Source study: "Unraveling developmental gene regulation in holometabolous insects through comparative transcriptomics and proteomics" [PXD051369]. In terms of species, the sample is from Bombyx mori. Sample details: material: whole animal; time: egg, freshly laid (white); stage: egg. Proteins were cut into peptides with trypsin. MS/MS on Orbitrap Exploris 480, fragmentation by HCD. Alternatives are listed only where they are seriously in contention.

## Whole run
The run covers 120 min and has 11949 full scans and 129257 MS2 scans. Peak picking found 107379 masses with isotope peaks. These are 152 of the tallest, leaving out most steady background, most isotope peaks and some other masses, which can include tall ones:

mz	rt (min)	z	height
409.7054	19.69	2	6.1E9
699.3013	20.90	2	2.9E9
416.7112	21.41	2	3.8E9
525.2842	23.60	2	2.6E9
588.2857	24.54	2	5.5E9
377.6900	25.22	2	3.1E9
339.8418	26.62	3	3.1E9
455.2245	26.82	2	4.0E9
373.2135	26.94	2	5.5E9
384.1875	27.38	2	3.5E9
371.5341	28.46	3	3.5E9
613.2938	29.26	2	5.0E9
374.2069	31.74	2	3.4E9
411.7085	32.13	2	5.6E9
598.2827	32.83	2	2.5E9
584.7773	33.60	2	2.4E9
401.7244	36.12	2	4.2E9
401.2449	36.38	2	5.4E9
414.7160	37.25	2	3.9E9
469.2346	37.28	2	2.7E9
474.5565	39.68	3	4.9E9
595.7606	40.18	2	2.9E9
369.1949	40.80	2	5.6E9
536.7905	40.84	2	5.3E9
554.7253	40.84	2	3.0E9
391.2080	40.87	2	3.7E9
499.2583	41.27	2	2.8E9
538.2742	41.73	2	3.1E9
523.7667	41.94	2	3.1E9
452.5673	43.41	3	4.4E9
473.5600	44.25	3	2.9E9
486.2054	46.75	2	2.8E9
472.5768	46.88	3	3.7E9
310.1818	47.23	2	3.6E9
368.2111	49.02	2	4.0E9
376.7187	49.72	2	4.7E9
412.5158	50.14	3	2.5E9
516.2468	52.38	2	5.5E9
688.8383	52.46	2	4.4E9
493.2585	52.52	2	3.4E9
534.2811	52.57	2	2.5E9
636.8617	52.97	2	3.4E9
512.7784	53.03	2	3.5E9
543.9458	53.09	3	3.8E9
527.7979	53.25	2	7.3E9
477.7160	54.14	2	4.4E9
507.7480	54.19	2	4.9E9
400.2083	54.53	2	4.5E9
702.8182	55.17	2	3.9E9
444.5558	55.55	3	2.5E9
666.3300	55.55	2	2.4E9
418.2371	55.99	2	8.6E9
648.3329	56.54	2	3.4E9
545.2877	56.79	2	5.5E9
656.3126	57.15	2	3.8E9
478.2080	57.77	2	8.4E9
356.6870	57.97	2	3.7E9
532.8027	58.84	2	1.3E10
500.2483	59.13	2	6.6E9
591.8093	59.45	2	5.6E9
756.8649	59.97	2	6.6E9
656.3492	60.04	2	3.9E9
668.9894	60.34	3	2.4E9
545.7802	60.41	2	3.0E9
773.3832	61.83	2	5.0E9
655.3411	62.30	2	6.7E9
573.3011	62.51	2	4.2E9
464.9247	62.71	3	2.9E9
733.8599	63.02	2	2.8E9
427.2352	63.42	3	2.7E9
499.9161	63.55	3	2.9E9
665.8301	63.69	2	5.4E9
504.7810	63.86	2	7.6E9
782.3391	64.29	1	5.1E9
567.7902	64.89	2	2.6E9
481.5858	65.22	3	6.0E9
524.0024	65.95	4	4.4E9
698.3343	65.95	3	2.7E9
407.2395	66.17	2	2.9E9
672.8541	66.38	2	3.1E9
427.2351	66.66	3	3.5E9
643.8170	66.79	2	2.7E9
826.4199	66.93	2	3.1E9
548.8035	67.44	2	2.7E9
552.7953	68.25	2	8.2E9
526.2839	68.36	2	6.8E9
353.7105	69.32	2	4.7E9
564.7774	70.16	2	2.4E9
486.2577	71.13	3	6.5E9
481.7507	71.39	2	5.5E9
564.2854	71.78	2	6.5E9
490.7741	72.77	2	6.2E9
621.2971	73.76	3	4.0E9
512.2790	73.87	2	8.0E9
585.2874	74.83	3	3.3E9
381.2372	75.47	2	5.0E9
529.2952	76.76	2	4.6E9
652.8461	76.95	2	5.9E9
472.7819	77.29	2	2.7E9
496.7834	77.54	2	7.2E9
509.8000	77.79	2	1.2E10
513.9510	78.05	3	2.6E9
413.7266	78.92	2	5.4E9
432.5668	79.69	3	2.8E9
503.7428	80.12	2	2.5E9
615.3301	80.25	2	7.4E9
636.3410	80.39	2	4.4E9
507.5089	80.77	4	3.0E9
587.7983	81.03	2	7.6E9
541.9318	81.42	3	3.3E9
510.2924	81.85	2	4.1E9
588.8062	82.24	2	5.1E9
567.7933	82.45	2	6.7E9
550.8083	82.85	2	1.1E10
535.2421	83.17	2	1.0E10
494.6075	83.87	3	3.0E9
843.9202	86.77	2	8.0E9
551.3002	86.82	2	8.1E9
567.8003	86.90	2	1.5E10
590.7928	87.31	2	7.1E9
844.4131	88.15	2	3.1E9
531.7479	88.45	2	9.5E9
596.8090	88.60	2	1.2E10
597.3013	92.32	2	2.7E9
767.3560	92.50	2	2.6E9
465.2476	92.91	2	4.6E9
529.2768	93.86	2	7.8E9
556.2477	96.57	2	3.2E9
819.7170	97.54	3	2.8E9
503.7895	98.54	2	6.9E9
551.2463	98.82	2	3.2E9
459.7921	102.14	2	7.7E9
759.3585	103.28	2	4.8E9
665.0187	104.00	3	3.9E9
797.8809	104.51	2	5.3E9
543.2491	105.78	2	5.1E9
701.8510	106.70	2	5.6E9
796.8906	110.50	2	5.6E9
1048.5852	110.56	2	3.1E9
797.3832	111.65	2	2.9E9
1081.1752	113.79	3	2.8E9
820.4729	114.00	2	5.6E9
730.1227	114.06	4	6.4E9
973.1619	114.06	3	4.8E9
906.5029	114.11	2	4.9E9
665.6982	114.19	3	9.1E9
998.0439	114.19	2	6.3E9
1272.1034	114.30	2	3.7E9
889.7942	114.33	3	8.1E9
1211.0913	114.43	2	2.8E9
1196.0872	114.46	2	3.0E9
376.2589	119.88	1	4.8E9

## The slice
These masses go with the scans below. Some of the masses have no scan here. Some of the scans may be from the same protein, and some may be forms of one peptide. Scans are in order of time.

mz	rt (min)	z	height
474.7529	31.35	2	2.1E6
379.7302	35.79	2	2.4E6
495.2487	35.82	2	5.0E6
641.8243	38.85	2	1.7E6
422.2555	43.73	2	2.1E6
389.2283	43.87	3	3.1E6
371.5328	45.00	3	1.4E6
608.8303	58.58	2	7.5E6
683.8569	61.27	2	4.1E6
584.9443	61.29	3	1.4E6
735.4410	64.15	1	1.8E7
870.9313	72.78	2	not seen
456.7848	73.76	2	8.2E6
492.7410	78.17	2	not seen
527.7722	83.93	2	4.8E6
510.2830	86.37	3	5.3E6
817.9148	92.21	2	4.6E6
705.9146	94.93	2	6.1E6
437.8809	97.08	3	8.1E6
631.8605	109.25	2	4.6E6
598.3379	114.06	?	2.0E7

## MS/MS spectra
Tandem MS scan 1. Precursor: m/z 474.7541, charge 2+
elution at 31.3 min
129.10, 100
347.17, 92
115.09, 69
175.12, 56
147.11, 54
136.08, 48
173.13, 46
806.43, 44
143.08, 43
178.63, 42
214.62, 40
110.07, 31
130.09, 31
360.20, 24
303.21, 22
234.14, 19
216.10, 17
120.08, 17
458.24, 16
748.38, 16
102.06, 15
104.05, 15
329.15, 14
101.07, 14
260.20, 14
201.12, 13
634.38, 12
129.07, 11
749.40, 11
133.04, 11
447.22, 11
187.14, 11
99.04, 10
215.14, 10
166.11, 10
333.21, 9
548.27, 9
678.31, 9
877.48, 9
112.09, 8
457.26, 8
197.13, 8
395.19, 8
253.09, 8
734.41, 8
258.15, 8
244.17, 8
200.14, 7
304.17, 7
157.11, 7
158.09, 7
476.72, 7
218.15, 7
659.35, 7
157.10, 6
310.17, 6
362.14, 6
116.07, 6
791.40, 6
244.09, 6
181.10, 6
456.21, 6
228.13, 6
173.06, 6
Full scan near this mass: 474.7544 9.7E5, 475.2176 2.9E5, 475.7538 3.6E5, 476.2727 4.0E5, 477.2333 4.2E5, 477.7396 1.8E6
Peak identities:
129.10 → y1-H2O
115.09 → a2
147.11 → y1
806.43 → y8
143.08 → b2
130.09 → y1-NH3
234.14 → y2
634.38 → y6
749.40 → y7
333.21 → y3
877.48 → y9
244.09 → int(AGD)
Best match: AAGDSTLVSK
Conf.: 0.99

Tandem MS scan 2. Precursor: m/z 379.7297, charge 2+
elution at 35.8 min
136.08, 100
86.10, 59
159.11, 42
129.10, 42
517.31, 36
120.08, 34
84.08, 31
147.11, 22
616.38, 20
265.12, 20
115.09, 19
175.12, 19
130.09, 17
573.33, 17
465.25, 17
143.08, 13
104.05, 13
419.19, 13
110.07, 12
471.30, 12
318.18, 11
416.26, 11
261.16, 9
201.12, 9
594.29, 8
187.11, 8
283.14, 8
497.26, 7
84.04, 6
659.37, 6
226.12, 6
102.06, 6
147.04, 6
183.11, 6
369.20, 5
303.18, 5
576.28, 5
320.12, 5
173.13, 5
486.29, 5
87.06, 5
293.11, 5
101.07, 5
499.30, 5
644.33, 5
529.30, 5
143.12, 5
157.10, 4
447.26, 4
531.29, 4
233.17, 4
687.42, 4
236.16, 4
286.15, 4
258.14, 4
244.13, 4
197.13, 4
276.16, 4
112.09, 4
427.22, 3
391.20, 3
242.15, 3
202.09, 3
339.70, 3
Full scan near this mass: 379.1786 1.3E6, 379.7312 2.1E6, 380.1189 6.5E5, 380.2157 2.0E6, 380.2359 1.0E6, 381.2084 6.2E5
Peak identities:
86.10 → imm L/I
517.31 → y4
616.38 → y5
115.09 → a2
175.12 → y1
143.08 → b2
416.26 → y3
84.04 → imm Q-NH3
303.18 → y2
101.07 → imm Q
499.30 → y4-H2O
687.42 → y6
286.15 → y2-NH3
112.09 → imm R-NH3
242.15 → b3
Best match: AAVTLQR
Conf.: 0.98

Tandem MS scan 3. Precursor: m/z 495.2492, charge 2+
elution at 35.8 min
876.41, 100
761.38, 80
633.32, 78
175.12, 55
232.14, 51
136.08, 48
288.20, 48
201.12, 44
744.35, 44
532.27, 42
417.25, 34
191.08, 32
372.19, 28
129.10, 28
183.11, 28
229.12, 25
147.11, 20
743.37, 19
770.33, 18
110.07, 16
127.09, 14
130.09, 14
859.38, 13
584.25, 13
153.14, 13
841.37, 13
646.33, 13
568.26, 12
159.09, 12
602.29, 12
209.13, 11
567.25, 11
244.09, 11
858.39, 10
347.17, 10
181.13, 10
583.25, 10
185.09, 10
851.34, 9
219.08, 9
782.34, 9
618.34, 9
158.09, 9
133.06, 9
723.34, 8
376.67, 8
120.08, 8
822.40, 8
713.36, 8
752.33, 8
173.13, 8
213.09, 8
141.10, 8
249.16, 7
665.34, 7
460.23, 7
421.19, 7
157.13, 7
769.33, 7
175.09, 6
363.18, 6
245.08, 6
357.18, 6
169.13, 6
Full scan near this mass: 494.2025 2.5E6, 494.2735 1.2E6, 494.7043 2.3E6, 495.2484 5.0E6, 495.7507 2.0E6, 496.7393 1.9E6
Peak identities:
876.41 → y7
761.38 → y6
633.32 → y5
175.12 → y1
288.20 → y2
201.12 → a2
744.35 → y6-NH3
532.27 → y4
417.25 → y3
372.19 → y6-H2O^2
229.12 → b2
743.37 → y6-H2O
859.38 → y7-NH3
244.09 → int(DQ)
858.39 → y7-H2O
158.09 → y1-NH3
245.08 → int(DE)
357.18 → b3
Best match: LDQTDEIR
Conf.: 0.99

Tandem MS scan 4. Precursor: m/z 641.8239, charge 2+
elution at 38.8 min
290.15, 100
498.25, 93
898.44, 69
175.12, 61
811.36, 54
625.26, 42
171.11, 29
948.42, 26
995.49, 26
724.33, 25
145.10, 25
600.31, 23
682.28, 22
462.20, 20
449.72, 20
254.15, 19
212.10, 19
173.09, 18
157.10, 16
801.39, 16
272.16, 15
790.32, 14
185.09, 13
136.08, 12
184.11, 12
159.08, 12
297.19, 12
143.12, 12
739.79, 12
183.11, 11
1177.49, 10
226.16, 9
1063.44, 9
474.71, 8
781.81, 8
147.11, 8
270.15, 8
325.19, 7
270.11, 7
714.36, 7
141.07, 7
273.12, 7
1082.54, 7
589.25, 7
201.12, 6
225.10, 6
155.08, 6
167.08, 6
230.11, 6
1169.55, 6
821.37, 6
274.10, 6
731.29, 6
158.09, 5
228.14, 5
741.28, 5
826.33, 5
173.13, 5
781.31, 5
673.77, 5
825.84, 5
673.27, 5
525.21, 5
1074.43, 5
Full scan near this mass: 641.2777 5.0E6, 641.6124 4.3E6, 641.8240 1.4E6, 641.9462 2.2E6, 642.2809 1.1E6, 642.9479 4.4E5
Peak identities:
290.15 → y2
498.25 → y9^2
898.44 → y8
175.12 → y1
995.49 → y9
600.31 → y5
449.72 → y8^2
212.10 → int(NP)
157.10 → int(SP-CO)
801.39 → y7
185.09 → int(SP)
184.11 → int(NP-CO)
183.11 → b2-H2O
270.15 → b3-H2O
714.36 → y6
273.12 → y2-NH3
201.12 → b2
167.08 → int(SP-H2O)
1169.55 → y11
158.09 → y1-NH3
173.13 → a2
Best match: LSSPPSNPNVDR
Conf.: 0.99
Likely interfering peptide: LGTATDGENDHSVYGDDR (3+, m/z 641.28): b2 171.11, b3 272.16, y4 462.20, y5 625.26, y6 724.33, y7 811.36, y8 948.42, y9 1063.44, y10 1177.49

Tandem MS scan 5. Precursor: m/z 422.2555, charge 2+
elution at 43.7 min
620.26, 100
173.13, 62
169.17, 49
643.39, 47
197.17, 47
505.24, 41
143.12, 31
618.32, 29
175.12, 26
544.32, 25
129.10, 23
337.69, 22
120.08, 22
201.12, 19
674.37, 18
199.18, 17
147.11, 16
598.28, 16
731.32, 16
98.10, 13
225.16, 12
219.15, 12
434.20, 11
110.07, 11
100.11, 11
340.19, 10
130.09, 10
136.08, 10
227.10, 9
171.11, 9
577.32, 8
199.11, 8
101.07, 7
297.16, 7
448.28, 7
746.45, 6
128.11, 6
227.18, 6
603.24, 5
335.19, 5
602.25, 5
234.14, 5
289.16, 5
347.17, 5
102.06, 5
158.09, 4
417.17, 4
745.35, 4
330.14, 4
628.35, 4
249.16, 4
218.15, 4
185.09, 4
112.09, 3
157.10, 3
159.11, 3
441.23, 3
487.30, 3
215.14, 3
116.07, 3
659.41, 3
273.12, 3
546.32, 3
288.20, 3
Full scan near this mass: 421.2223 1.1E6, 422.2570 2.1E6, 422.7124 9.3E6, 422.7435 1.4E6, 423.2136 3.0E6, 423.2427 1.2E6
Peak identities:
173.13 → a2
643.39 → y6
175.12 → y1
544.32 → y5
201.12 → b2
101.07 → imm Q
158.09 → y1-NH3
112.09 → imm R-NH3
487.30 → y4
Best match: TVVGIQAR
Conf.: 0.98

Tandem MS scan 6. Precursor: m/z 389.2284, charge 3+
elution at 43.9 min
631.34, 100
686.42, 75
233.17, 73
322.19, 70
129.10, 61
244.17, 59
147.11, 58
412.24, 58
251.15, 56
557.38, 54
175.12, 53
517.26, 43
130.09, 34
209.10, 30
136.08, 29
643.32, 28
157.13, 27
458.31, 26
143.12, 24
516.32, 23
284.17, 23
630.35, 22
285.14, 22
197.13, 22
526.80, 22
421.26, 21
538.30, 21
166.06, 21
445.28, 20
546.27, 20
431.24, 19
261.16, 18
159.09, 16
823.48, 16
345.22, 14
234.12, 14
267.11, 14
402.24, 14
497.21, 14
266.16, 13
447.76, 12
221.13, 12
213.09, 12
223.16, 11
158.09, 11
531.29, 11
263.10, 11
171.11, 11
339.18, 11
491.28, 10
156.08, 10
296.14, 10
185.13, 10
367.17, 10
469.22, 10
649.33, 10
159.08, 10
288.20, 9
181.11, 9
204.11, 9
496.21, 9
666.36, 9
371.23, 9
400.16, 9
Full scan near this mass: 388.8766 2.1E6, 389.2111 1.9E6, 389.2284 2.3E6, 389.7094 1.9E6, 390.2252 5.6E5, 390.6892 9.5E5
Peak identities:
686.42 → y6
244.17 → a3
412.24 → y7^2
557.38 → y5
175.12 → y1
157.13 → a2
458.31 → y4
526.80 → y10^2
823.48 → y7
345.22 → y3
447.76 → y8^2
158.09 → y1-NH3
491.28 → y9^2
296.14 → int(SAH)
185.13 → b2
367.17 → int(ASAH)
Best match: IASAHEVIVAR
Conf.: 0.99

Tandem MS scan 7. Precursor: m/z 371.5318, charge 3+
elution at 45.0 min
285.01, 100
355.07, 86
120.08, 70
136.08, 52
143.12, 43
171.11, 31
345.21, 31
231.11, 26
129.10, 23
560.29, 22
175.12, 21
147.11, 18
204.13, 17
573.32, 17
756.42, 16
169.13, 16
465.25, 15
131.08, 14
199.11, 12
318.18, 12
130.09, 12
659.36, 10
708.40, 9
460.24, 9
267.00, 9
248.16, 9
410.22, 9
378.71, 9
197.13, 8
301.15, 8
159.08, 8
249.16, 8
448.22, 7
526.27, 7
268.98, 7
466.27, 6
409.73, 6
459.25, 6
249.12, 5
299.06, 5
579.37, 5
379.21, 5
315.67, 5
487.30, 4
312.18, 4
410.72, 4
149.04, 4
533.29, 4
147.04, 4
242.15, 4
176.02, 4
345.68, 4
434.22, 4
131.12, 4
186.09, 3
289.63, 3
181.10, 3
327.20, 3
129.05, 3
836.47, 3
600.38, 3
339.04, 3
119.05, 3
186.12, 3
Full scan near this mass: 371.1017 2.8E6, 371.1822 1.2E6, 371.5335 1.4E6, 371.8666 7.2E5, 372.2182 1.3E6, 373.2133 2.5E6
Peak identities:
120.08 → imm F
560.29 → y4
175.12 → y1
756.42 → y6
131.08 → a2
659.36 → y5
378.71 → y6^2
159.08 → b2
459.25 → y3
312.18 → y2
Best match: ASPTPVTFHR
Conf.: 0.99

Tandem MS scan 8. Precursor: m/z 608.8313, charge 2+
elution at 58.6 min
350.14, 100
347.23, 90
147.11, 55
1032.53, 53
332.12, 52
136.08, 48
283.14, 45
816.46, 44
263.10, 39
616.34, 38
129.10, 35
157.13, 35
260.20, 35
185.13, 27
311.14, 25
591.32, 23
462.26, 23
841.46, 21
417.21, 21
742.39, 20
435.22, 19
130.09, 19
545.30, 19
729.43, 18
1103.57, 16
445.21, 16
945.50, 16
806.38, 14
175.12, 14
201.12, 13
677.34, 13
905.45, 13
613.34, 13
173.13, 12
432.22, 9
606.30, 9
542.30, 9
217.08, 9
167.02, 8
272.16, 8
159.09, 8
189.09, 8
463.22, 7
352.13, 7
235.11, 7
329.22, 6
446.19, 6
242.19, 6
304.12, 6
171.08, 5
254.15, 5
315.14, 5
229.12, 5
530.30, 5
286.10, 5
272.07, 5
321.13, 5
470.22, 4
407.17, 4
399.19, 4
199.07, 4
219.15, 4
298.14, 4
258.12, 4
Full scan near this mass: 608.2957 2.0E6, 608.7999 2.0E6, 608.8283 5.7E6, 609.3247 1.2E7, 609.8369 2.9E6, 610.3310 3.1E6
Peak identities:
1032.53 → y9
816.46 → y7
616.34 → y5
157.13 → a2
185.13 → b2
545.30 → y4
729.43 → y6
1103.57 → y10
945.50 → y8
175.12 → y1
432.22 → y3
272.16 → b3
304.12 → int(SES)
254.15 → b3-H2O
286.10 → int(SES-H2O)
470.22 → b5-H2O
Best match: LASESLALQER
Conf.: 0.99
Likely interfering peptide: YFVEAGAM[Oxidation]GVR (2+, m/z 608.30): b2 311.14, y6 606.30, y7 677.34, y8 806.38, y9 905.45

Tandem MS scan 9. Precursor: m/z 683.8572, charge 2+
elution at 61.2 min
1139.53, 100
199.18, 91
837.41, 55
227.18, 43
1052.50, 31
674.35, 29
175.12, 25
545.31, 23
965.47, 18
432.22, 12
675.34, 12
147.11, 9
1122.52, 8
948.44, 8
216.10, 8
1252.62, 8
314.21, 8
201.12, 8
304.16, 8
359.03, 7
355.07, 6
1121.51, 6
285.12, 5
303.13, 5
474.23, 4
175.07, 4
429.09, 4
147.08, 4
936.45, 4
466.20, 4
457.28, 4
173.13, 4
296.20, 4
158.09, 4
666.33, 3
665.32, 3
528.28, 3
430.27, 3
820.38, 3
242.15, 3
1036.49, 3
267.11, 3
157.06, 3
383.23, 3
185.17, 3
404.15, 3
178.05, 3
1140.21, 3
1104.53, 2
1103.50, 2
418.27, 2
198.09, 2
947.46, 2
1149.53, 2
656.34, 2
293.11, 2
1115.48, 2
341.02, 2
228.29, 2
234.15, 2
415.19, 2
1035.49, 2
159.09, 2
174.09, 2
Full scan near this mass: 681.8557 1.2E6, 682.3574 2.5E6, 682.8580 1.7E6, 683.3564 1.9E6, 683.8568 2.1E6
Peak identities:
1139.53 → y9
199.18 → a2
837.41 → y6
227.18 → b2
1052.50 → y8
674.35 → y5
175.12 → y1
545.31 → y4
965.47 → y7
432.22 → y3
948.44 → y7-NH3
216.10 → int(SQ)
1252.62 → y10
314.21 → b3
201.12 → int(LS)
304.16 → y2
285.12 → int(SSQ-H2O)
303.13 → int(SSQ)
474.23 → y7-H2O^2
175.07 → int(SS)
147.08 → int(SS-CO)
466.20 → int(SSQY)
173.13 → int(LS-CO)
296.20 → b3-H2O
158.09 → y1-NH3
528.28 → y4-NH3
242.15 → int(LQ)
157.06 → int(SS-H2O)
383.23 → b4-H2O
198.09 → int(SQ-H2O)
947.46 → y7-H2O
656.34 → y5-H2O
293.11 → int(YE)
415.19 → y3-NH3
Best match: LLSSQYELQER via the M+1 peak
Conf.: 0.99

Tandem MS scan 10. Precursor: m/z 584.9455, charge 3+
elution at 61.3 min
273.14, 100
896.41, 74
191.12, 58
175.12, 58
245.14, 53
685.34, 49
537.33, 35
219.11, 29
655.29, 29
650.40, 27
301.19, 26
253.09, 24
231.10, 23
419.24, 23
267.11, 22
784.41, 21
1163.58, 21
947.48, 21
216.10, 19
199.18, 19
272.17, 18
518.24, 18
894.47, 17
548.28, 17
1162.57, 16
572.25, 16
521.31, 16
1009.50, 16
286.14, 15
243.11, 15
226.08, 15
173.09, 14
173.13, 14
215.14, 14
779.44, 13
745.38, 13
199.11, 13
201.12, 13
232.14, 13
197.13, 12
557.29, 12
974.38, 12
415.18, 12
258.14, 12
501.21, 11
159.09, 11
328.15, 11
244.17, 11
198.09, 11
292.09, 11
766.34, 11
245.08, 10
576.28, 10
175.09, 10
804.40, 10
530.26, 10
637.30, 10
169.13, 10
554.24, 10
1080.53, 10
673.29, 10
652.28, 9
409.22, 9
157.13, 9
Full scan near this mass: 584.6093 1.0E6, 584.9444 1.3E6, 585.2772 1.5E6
Peak identities:
655.29 → b6-H2O
650.40 → y5
253.09 → b2
1163.58 → y10-H2O
894.47 → y7
572.25 → b5
1009.50 → y8
779.44 → y6
974.38 → b9
501.21 → b4
328.15 → b6-H2O^2
554.24 → b5-H2O
1080.53 → y9
673.29 → b6
652.28 → b12^2
Best match: HDFTATADDELSFRK
Conf.: 0.99

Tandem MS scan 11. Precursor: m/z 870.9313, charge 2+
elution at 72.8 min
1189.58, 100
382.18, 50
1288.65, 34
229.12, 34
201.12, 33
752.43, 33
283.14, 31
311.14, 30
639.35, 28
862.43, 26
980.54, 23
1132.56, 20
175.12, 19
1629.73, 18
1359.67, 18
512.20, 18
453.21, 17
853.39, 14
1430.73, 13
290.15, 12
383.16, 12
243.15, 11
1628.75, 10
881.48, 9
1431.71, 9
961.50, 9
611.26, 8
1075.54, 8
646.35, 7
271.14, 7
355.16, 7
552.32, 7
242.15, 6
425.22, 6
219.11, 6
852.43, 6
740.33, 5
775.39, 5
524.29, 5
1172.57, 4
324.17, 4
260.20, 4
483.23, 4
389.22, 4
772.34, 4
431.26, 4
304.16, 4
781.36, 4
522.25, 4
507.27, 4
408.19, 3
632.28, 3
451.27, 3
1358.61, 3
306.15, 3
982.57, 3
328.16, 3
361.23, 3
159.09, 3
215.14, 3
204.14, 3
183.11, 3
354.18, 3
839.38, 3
Peak identities:
1189.58 → y11
382.18 → b3
1288.65 → y12
283.14 → a2
311.14 → b2
862.43 → y7
1132.56 → y10
175.12 → y1
1359.67 → y13
453.21 → b4
1430.73 → y14
290.15 → int(FAA)
961.50 → y8
1075.54 → y9
646.35 → y5
271.14 → int(GNV)
242.15 → int(QI)
425.22 → a4
219.11 → int(FA)
775.39 → y6
389.22 → int(FAAV)
304.16 → y2
328.16 → int(VGGN)
354.18 → a3
Best match: YFAAVGGNVSETQIER
Conf.: 0.99

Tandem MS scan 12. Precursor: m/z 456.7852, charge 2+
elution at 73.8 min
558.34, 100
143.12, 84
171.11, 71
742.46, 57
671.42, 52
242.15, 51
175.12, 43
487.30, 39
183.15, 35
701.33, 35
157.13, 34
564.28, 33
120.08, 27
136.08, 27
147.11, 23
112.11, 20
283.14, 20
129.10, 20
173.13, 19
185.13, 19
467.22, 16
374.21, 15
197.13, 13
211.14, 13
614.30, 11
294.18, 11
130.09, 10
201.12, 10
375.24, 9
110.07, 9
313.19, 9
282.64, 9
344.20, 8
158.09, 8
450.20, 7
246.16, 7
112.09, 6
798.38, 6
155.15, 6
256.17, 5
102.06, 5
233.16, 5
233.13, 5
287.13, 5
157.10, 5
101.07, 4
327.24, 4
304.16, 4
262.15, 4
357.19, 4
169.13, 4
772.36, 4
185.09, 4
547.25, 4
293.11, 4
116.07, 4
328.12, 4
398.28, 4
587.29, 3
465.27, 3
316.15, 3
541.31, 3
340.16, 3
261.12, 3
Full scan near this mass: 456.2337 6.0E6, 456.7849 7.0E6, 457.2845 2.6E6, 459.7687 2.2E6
Peak identities:
558.34 → y5
143.12 → a2
171.11 → b2
742.46 → y7
671.42 → y6
242.15 → b3
175.12 → y1
487.30 → y4
157.13 → int(LA-CO)
185.13 → int(LA)
374.21 → y3
313.19 → int(ALQ)
158.09 → y1-NH3
246.16 → y2
112.09 → imm R-NH3
256.17 → int(ALA)
101.07 → imm Q
357.19 → y3-NH3
541.31 → y5-NH3
Best match: GLALALQAR
Conf.: 0.99

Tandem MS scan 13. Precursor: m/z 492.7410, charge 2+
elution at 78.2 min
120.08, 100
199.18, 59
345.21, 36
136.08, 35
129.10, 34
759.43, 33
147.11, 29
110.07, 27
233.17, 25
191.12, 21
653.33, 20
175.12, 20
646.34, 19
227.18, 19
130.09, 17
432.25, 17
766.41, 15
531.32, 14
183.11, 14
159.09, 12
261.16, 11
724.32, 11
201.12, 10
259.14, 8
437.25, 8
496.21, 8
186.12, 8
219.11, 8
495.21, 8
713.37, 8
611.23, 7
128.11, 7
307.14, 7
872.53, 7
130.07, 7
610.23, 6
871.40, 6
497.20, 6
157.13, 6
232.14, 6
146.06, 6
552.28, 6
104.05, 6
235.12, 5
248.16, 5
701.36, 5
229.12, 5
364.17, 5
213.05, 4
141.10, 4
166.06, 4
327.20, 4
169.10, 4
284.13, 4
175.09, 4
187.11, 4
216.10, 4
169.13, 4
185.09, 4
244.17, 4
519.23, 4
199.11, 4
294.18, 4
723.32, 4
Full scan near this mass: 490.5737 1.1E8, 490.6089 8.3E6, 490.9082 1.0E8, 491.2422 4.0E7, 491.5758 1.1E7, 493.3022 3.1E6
Peak identities:
120.08 → imm F
129.10 → y1-H2O
147.11 → y1
233.17 → a2
130.09 → y1-NH3
261.16 → b2
495.21 → y4
611.23 → y5 M+1
307.14 → y2
610.23 → y5
104.05 → imm M
364.17 → y3
723.32 → y6
Best match: LFIDMGC[Carbamidomethyl]K via the M+1 peak
Conf.: 0.95

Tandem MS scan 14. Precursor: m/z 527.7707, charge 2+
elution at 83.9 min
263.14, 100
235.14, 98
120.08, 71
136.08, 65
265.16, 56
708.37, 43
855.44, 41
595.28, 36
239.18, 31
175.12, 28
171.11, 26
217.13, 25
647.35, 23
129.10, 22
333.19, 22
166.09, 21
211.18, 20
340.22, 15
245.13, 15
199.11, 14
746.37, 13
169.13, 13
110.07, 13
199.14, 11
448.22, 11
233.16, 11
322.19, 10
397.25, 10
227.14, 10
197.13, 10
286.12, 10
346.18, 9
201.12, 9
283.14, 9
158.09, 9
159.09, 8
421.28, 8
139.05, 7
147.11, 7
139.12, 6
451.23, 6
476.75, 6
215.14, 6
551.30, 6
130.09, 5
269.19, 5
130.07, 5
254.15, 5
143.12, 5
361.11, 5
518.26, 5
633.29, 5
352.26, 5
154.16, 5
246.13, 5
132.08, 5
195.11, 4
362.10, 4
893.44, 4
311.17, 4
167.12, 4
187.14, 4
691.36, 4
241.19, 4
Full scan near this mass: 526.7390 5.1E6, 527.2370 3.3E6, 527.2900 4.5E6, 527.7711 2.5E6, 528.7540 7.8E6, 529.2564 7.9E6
Peak identities:
120.08 → imm F
708.37 → y6
855.44 → y7
595.28 → y5
175.12 → y1
171.11 → a2
333.19 → y3
199.11 → b2
448.22 → y4
346.18 → b3
158.09 → y1-NH3
476.75 → y8^2
Best match: TPFLFDSAR via the M+1 peak
Conf.: 0.90

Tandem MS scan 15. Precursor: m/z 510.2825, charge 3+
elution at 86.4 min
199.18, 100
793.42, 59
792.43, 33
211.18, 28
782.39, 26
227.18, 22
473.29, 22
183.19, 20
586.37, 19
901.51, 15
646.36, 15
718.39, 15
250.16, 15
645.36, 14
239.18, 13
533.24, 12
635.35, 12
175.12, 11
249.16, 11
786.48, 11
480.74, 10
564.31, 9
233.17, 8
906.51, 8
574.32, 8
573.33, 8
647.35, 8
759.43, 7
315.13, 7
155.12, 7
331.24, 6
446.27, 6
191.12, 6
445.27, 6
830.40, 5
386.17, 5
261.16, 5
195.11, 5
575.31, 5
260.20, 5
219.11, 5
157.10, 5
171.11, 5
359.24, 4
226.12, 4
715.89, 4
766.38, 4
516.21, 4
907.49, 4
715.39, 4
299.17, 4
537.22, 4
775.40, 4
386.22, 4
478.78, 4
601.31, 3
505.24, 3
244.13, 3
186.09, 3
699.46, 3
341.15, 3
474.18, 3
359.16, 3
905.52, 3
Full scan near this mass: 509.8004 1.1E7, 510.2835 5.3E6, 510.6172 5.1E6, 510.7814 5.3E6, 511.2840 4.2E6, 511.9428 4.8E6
Peak identities:
473.29 → y4
586.37 → y5
901.51 → y8
175.12 → y1
786.48 → y7
564.31 → y10-NH3^2
830.40 → b8
157.10 → b2
359.24 → y3
715.89 → y13^2 M+1
715.39 → y13^2
699.46 → y6
Best match: VGIDDKDSIINALR
Conf.: 0.99
Likely interfering peptide: LIFAENAIK (2+, m/z 509.80): b2 227.18, y2 260.20, y3 331.24, b5 574.32, y6 645.36, y7 792.43, y8 905.52

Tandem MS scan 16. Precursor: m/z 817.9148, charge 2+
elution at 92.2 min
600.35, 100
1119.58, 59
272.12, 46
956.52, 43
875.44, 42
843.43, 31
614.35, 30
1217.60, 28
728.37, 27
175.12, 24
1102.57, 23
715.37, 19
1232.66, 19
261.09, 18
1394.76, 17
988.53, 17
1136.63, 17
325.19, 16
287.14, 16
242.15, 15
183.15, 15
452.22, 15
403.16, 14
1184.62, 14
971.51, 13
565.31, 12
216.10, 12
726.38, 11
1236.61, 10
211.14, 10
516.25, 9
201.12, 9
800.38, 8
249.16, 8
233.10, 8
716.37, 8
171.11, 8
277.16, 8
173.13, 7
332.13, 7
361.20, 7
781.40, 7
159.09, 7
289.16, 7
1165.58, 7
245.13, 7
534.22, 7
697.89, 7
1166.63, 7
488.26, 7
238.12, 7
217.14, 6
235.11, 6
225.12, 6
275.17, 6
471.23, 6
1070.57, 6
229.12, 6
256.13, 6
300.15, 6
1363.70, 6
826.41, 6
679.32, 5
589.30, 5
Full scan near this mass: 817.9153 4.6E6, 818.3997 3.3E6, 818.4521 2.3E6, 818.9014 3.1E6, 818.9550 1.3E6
Peak identities:
600.35 → y5
1119.58 → y9
272.12 → b3
956.52 → y8
843.43 → y7
175.12 → y1
715.37 → y6
1232.66 → y10
261.09 → int(EM)
325.19 → int(PIN)
242.15 → int(LQ)
183.15 → int(PI-CO)
403.16 → b4
216.10 → int(NT)
211.14 → int(PI)
516.25 → b5
249.16 → int(LY-CO)
233.10 → int(EM-CO)
277.16 → int(LY)
332.13 → int(AEM)
245.13 → int(ML)
488.26 → a5
217.14 → int(ML-CO)
1363.70 → y11
826.41 → y7-NH3
679.32 → b6
Best match: AAEMLYLQDPINTR
Conf.: 0.99

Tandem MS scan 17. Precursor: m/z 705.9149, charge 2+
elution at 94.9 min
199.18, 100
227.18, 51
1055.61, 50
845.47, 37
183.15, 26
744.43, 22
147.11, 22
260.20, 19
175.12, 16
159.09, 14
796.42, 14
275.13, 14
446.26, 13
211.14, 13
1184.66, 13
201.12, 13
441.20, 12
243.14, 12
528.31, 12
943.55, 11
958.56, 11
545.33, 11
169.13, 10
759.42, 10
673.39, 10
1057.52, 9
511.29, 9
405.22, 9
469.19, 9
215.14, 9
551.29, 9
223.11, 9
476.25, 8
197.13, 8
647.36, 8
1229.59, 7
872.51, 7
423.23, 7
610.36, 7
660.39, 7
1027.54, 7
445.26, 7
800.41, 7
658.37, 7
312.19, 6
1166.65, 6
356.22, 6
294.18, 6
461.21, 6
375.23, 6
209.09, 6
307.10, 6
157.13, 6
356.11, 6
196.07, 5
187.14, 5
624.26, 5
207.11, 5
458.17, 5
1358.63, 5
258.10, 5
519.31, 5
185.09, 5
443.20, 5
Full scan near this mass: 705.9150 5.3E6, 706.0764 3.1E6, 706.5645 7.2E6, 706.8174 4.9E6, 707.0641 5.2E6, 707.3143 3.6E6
Peak identities:
199.18 → a2
227.18 → b2
1055.61 → y10
845.47 → y8
183.15 → int(PL-CO)
744.43 → y7
147.11 → y1
260.20 → y2
446.26 → y4
211.14 → int(PL)
1184.66 → y11
243.14 → int(IE)
528.31 → y10^2
958.56 → y9
545.33 → y5
673.39 → y6
511.29 → int(PLTAQ)
215.14 → int(LT)
197.13 → int(LT-H2O)
610.36 → int(PLTAQV)
312.19 → int(PLT)
1166.65 → y11-H2O
356.22 → b3
294.18 → int(PLT-H2O)
375.23 → y3
187.14 → int(LT-CO)
Best match: LIEPLTAQVADLK
Conf.: 0.99

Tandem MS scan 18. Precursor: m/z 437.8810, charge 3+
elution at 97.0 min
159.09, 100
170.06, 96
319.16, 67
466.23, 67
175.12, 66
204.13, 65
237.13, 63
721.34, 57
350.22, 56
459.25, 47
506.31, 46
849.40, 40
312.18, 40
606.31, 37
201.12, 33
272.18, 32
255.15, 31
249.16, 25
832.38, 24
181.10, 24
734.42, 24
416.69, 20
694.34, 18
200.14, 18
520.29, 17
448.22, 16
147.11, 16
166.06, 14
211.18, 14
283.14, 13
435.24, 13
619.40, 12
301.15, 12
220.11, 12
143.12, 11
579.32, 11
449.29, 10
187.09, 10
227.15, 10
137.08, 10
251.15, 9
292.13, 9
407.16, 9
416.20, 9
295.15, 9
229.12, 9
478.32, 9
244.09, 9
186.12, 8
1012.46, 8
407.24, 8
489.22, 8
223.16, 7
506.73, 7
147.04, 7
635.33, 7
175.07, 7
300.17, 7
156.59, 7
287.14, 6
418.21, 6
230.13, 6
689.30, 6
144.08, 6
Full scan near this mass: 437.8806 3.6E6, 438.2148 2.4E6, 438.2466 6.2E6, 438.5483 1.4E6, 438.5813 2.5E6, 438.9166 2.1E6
Peak identities:
159.09 → imm W
175.12 → y1
721.34 → y5
459.25 → y3
849.40 → y6
312.18 → y2
606.31 → y4
272.18 → a2
832.38 → y6-NH3
416.69 → y6-NH3^2
435.24 → a3
416.20 → y6-H2O^2
295.15 → y2-NH3
1012.46 → y7
506.73 → y7^2
300.17 → b2
156.59 → y2^2
230.13 → y3^2
689.30 → b5-NH3
Best match: WLYQDFFHR
Conf.: 0.99

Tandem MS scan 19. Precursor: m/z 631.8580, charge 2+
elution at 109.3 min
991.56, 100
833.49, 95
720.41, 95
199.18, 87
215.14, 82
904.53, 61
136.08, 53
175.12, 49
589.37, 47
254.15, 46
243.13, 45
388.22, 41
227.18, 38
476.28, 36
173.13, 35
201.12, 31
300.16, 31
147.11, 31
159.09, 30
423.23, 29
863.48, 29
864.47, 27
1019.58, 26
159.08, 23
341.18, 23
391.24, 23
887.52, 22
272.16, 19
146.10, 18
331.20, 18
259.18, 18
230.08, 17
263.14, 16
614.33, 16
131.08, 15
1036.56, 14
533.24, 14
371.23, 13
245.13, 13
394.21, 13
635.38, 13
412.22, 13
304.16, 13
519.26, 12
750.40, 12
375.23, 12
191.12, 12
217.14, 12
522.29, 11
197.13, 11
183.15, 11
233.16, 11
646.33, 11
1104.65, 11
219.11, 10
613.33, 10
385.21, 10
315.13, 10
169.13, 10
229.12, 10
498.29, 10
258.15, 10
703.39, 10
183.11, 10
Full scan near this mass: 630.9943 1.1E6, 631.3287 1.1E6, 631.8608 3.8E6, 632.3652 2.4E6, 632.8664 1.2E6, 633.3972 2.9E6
Peak identities:
991.56 → y9
833.49 → y7
720.41 → y6
215.14 → int(LT)
904.53 → y8
175.12 → y1
589.37 → y5
254.15 → b3-H2O
476.28 → y4
173.13 → int(SL-CO)
201.12 → int(SL)
159.08 → b2
341.18 → b4-H2O
272.16 → b3
131.08 → a2
245.13 → y2-NH3
412.22 → b5-H2O
375.23 → y3
197.13 → int(LT-H2O)
1104.65 → y10
703.39 → y6-NH3
183.11 → int(SL-H2O)
Best match: ASLSALMLTLSR
Conf.: 0.99

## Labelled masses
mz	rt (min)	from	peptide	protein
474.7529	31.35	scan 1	AAGDSTLVSK	Unconventional myosin-Va (A0A8R2LZS8)
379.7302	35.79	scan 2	AAVTLQR	Unconventional myosin-Va (A0A8R2LZS8)
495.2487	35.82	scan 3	LDQTDEIR	Unconventional myosin-Va (A0A8R2LZS8)
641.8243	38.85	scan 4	LSSPPSNPNVDR	Unconventional myosin-Va (A0A8R2LZS8)
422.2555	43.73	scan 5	TVVGIQAR	Unconventional myosin-Va (A0A8R2LZS8)
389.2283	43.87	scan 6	IASAHEVIVAR	Unconventional myosin-Va (A0A8R2LZS8)
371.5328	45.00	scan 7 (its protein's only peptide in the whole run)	ASPTPVTFHR	Copper homeostasis protein cutC homolog (A0A8R2HSF4) (rests on one peptide)
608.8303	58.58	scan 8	LASESLALQER	Unconventional myosin-Va (A0A8R2LZS8)
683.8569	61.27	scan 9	LLSSQYELQER via the M+1 peak	Unconventional myosin-Va (A0A8R2LZS8)
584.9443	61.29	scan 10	HDFTATADDELSFRK	DRK
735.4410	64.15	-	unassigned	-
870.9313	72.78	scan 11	YFAAVGGNVSETQIER	Unconventional myosin-Va (A0A8R2LZS8)
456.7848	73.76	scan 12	GLALALQAR	Unconventional myosin-Va (A0A8R2LZS8)
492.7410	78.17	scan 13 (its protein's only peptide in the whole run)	LFIDMGC[Carbamidomethyl]K via the M+1 peak	Copper homeostasis protein cutC homolog (A0A8R2HSF4) (rests on one peptide)
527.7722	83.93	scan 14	TPFLFDSAR via the M+1 peak	Unconventional myosin-Va (A0A8R2LZS8)
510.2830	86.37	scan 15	VGIDDKDSIINALR	Unconventional myosin-Va (A0A8R2LZS8)
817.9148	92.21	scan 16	AAEMLYLQDPINTR	SRP9
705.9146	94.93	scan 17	LIEPLTAQVADLK	Unconventional myosin-Va (A0A8R2LZS8)
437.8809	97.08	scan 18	WLYQDFFHR	Unconventional myosin-Va (A0A8R2LZS8)
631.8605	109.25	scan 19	ASLSALMLTLSR	Unconventional myosin-Va (A0A8R2LZS8)
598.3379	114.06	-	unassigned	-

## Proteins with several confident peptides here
- Scans 1, 2, 3, 4, 5, 6, 8, 9, 11, 12, 14, 15, 17, 18 and 19: 15 peptides of Unconventional myosin-Va (A0A8R2LZS8). These scans cover residues 40-47, 177-192, 385-395, 647-658, 674-682, 707-715, 799-806, 824-830, 846-854, 952-964, 982-995, 1076-1086, 1189-1200, 1222-1231 and 1369-1379 of its 1827 residues.
- Scans 7 and 13: 2 peptides of Copper homeostasis protein cutC homolog (A0A8R2HSF4). These scans cover residues 165-174 and 241-248 of its 294 residues.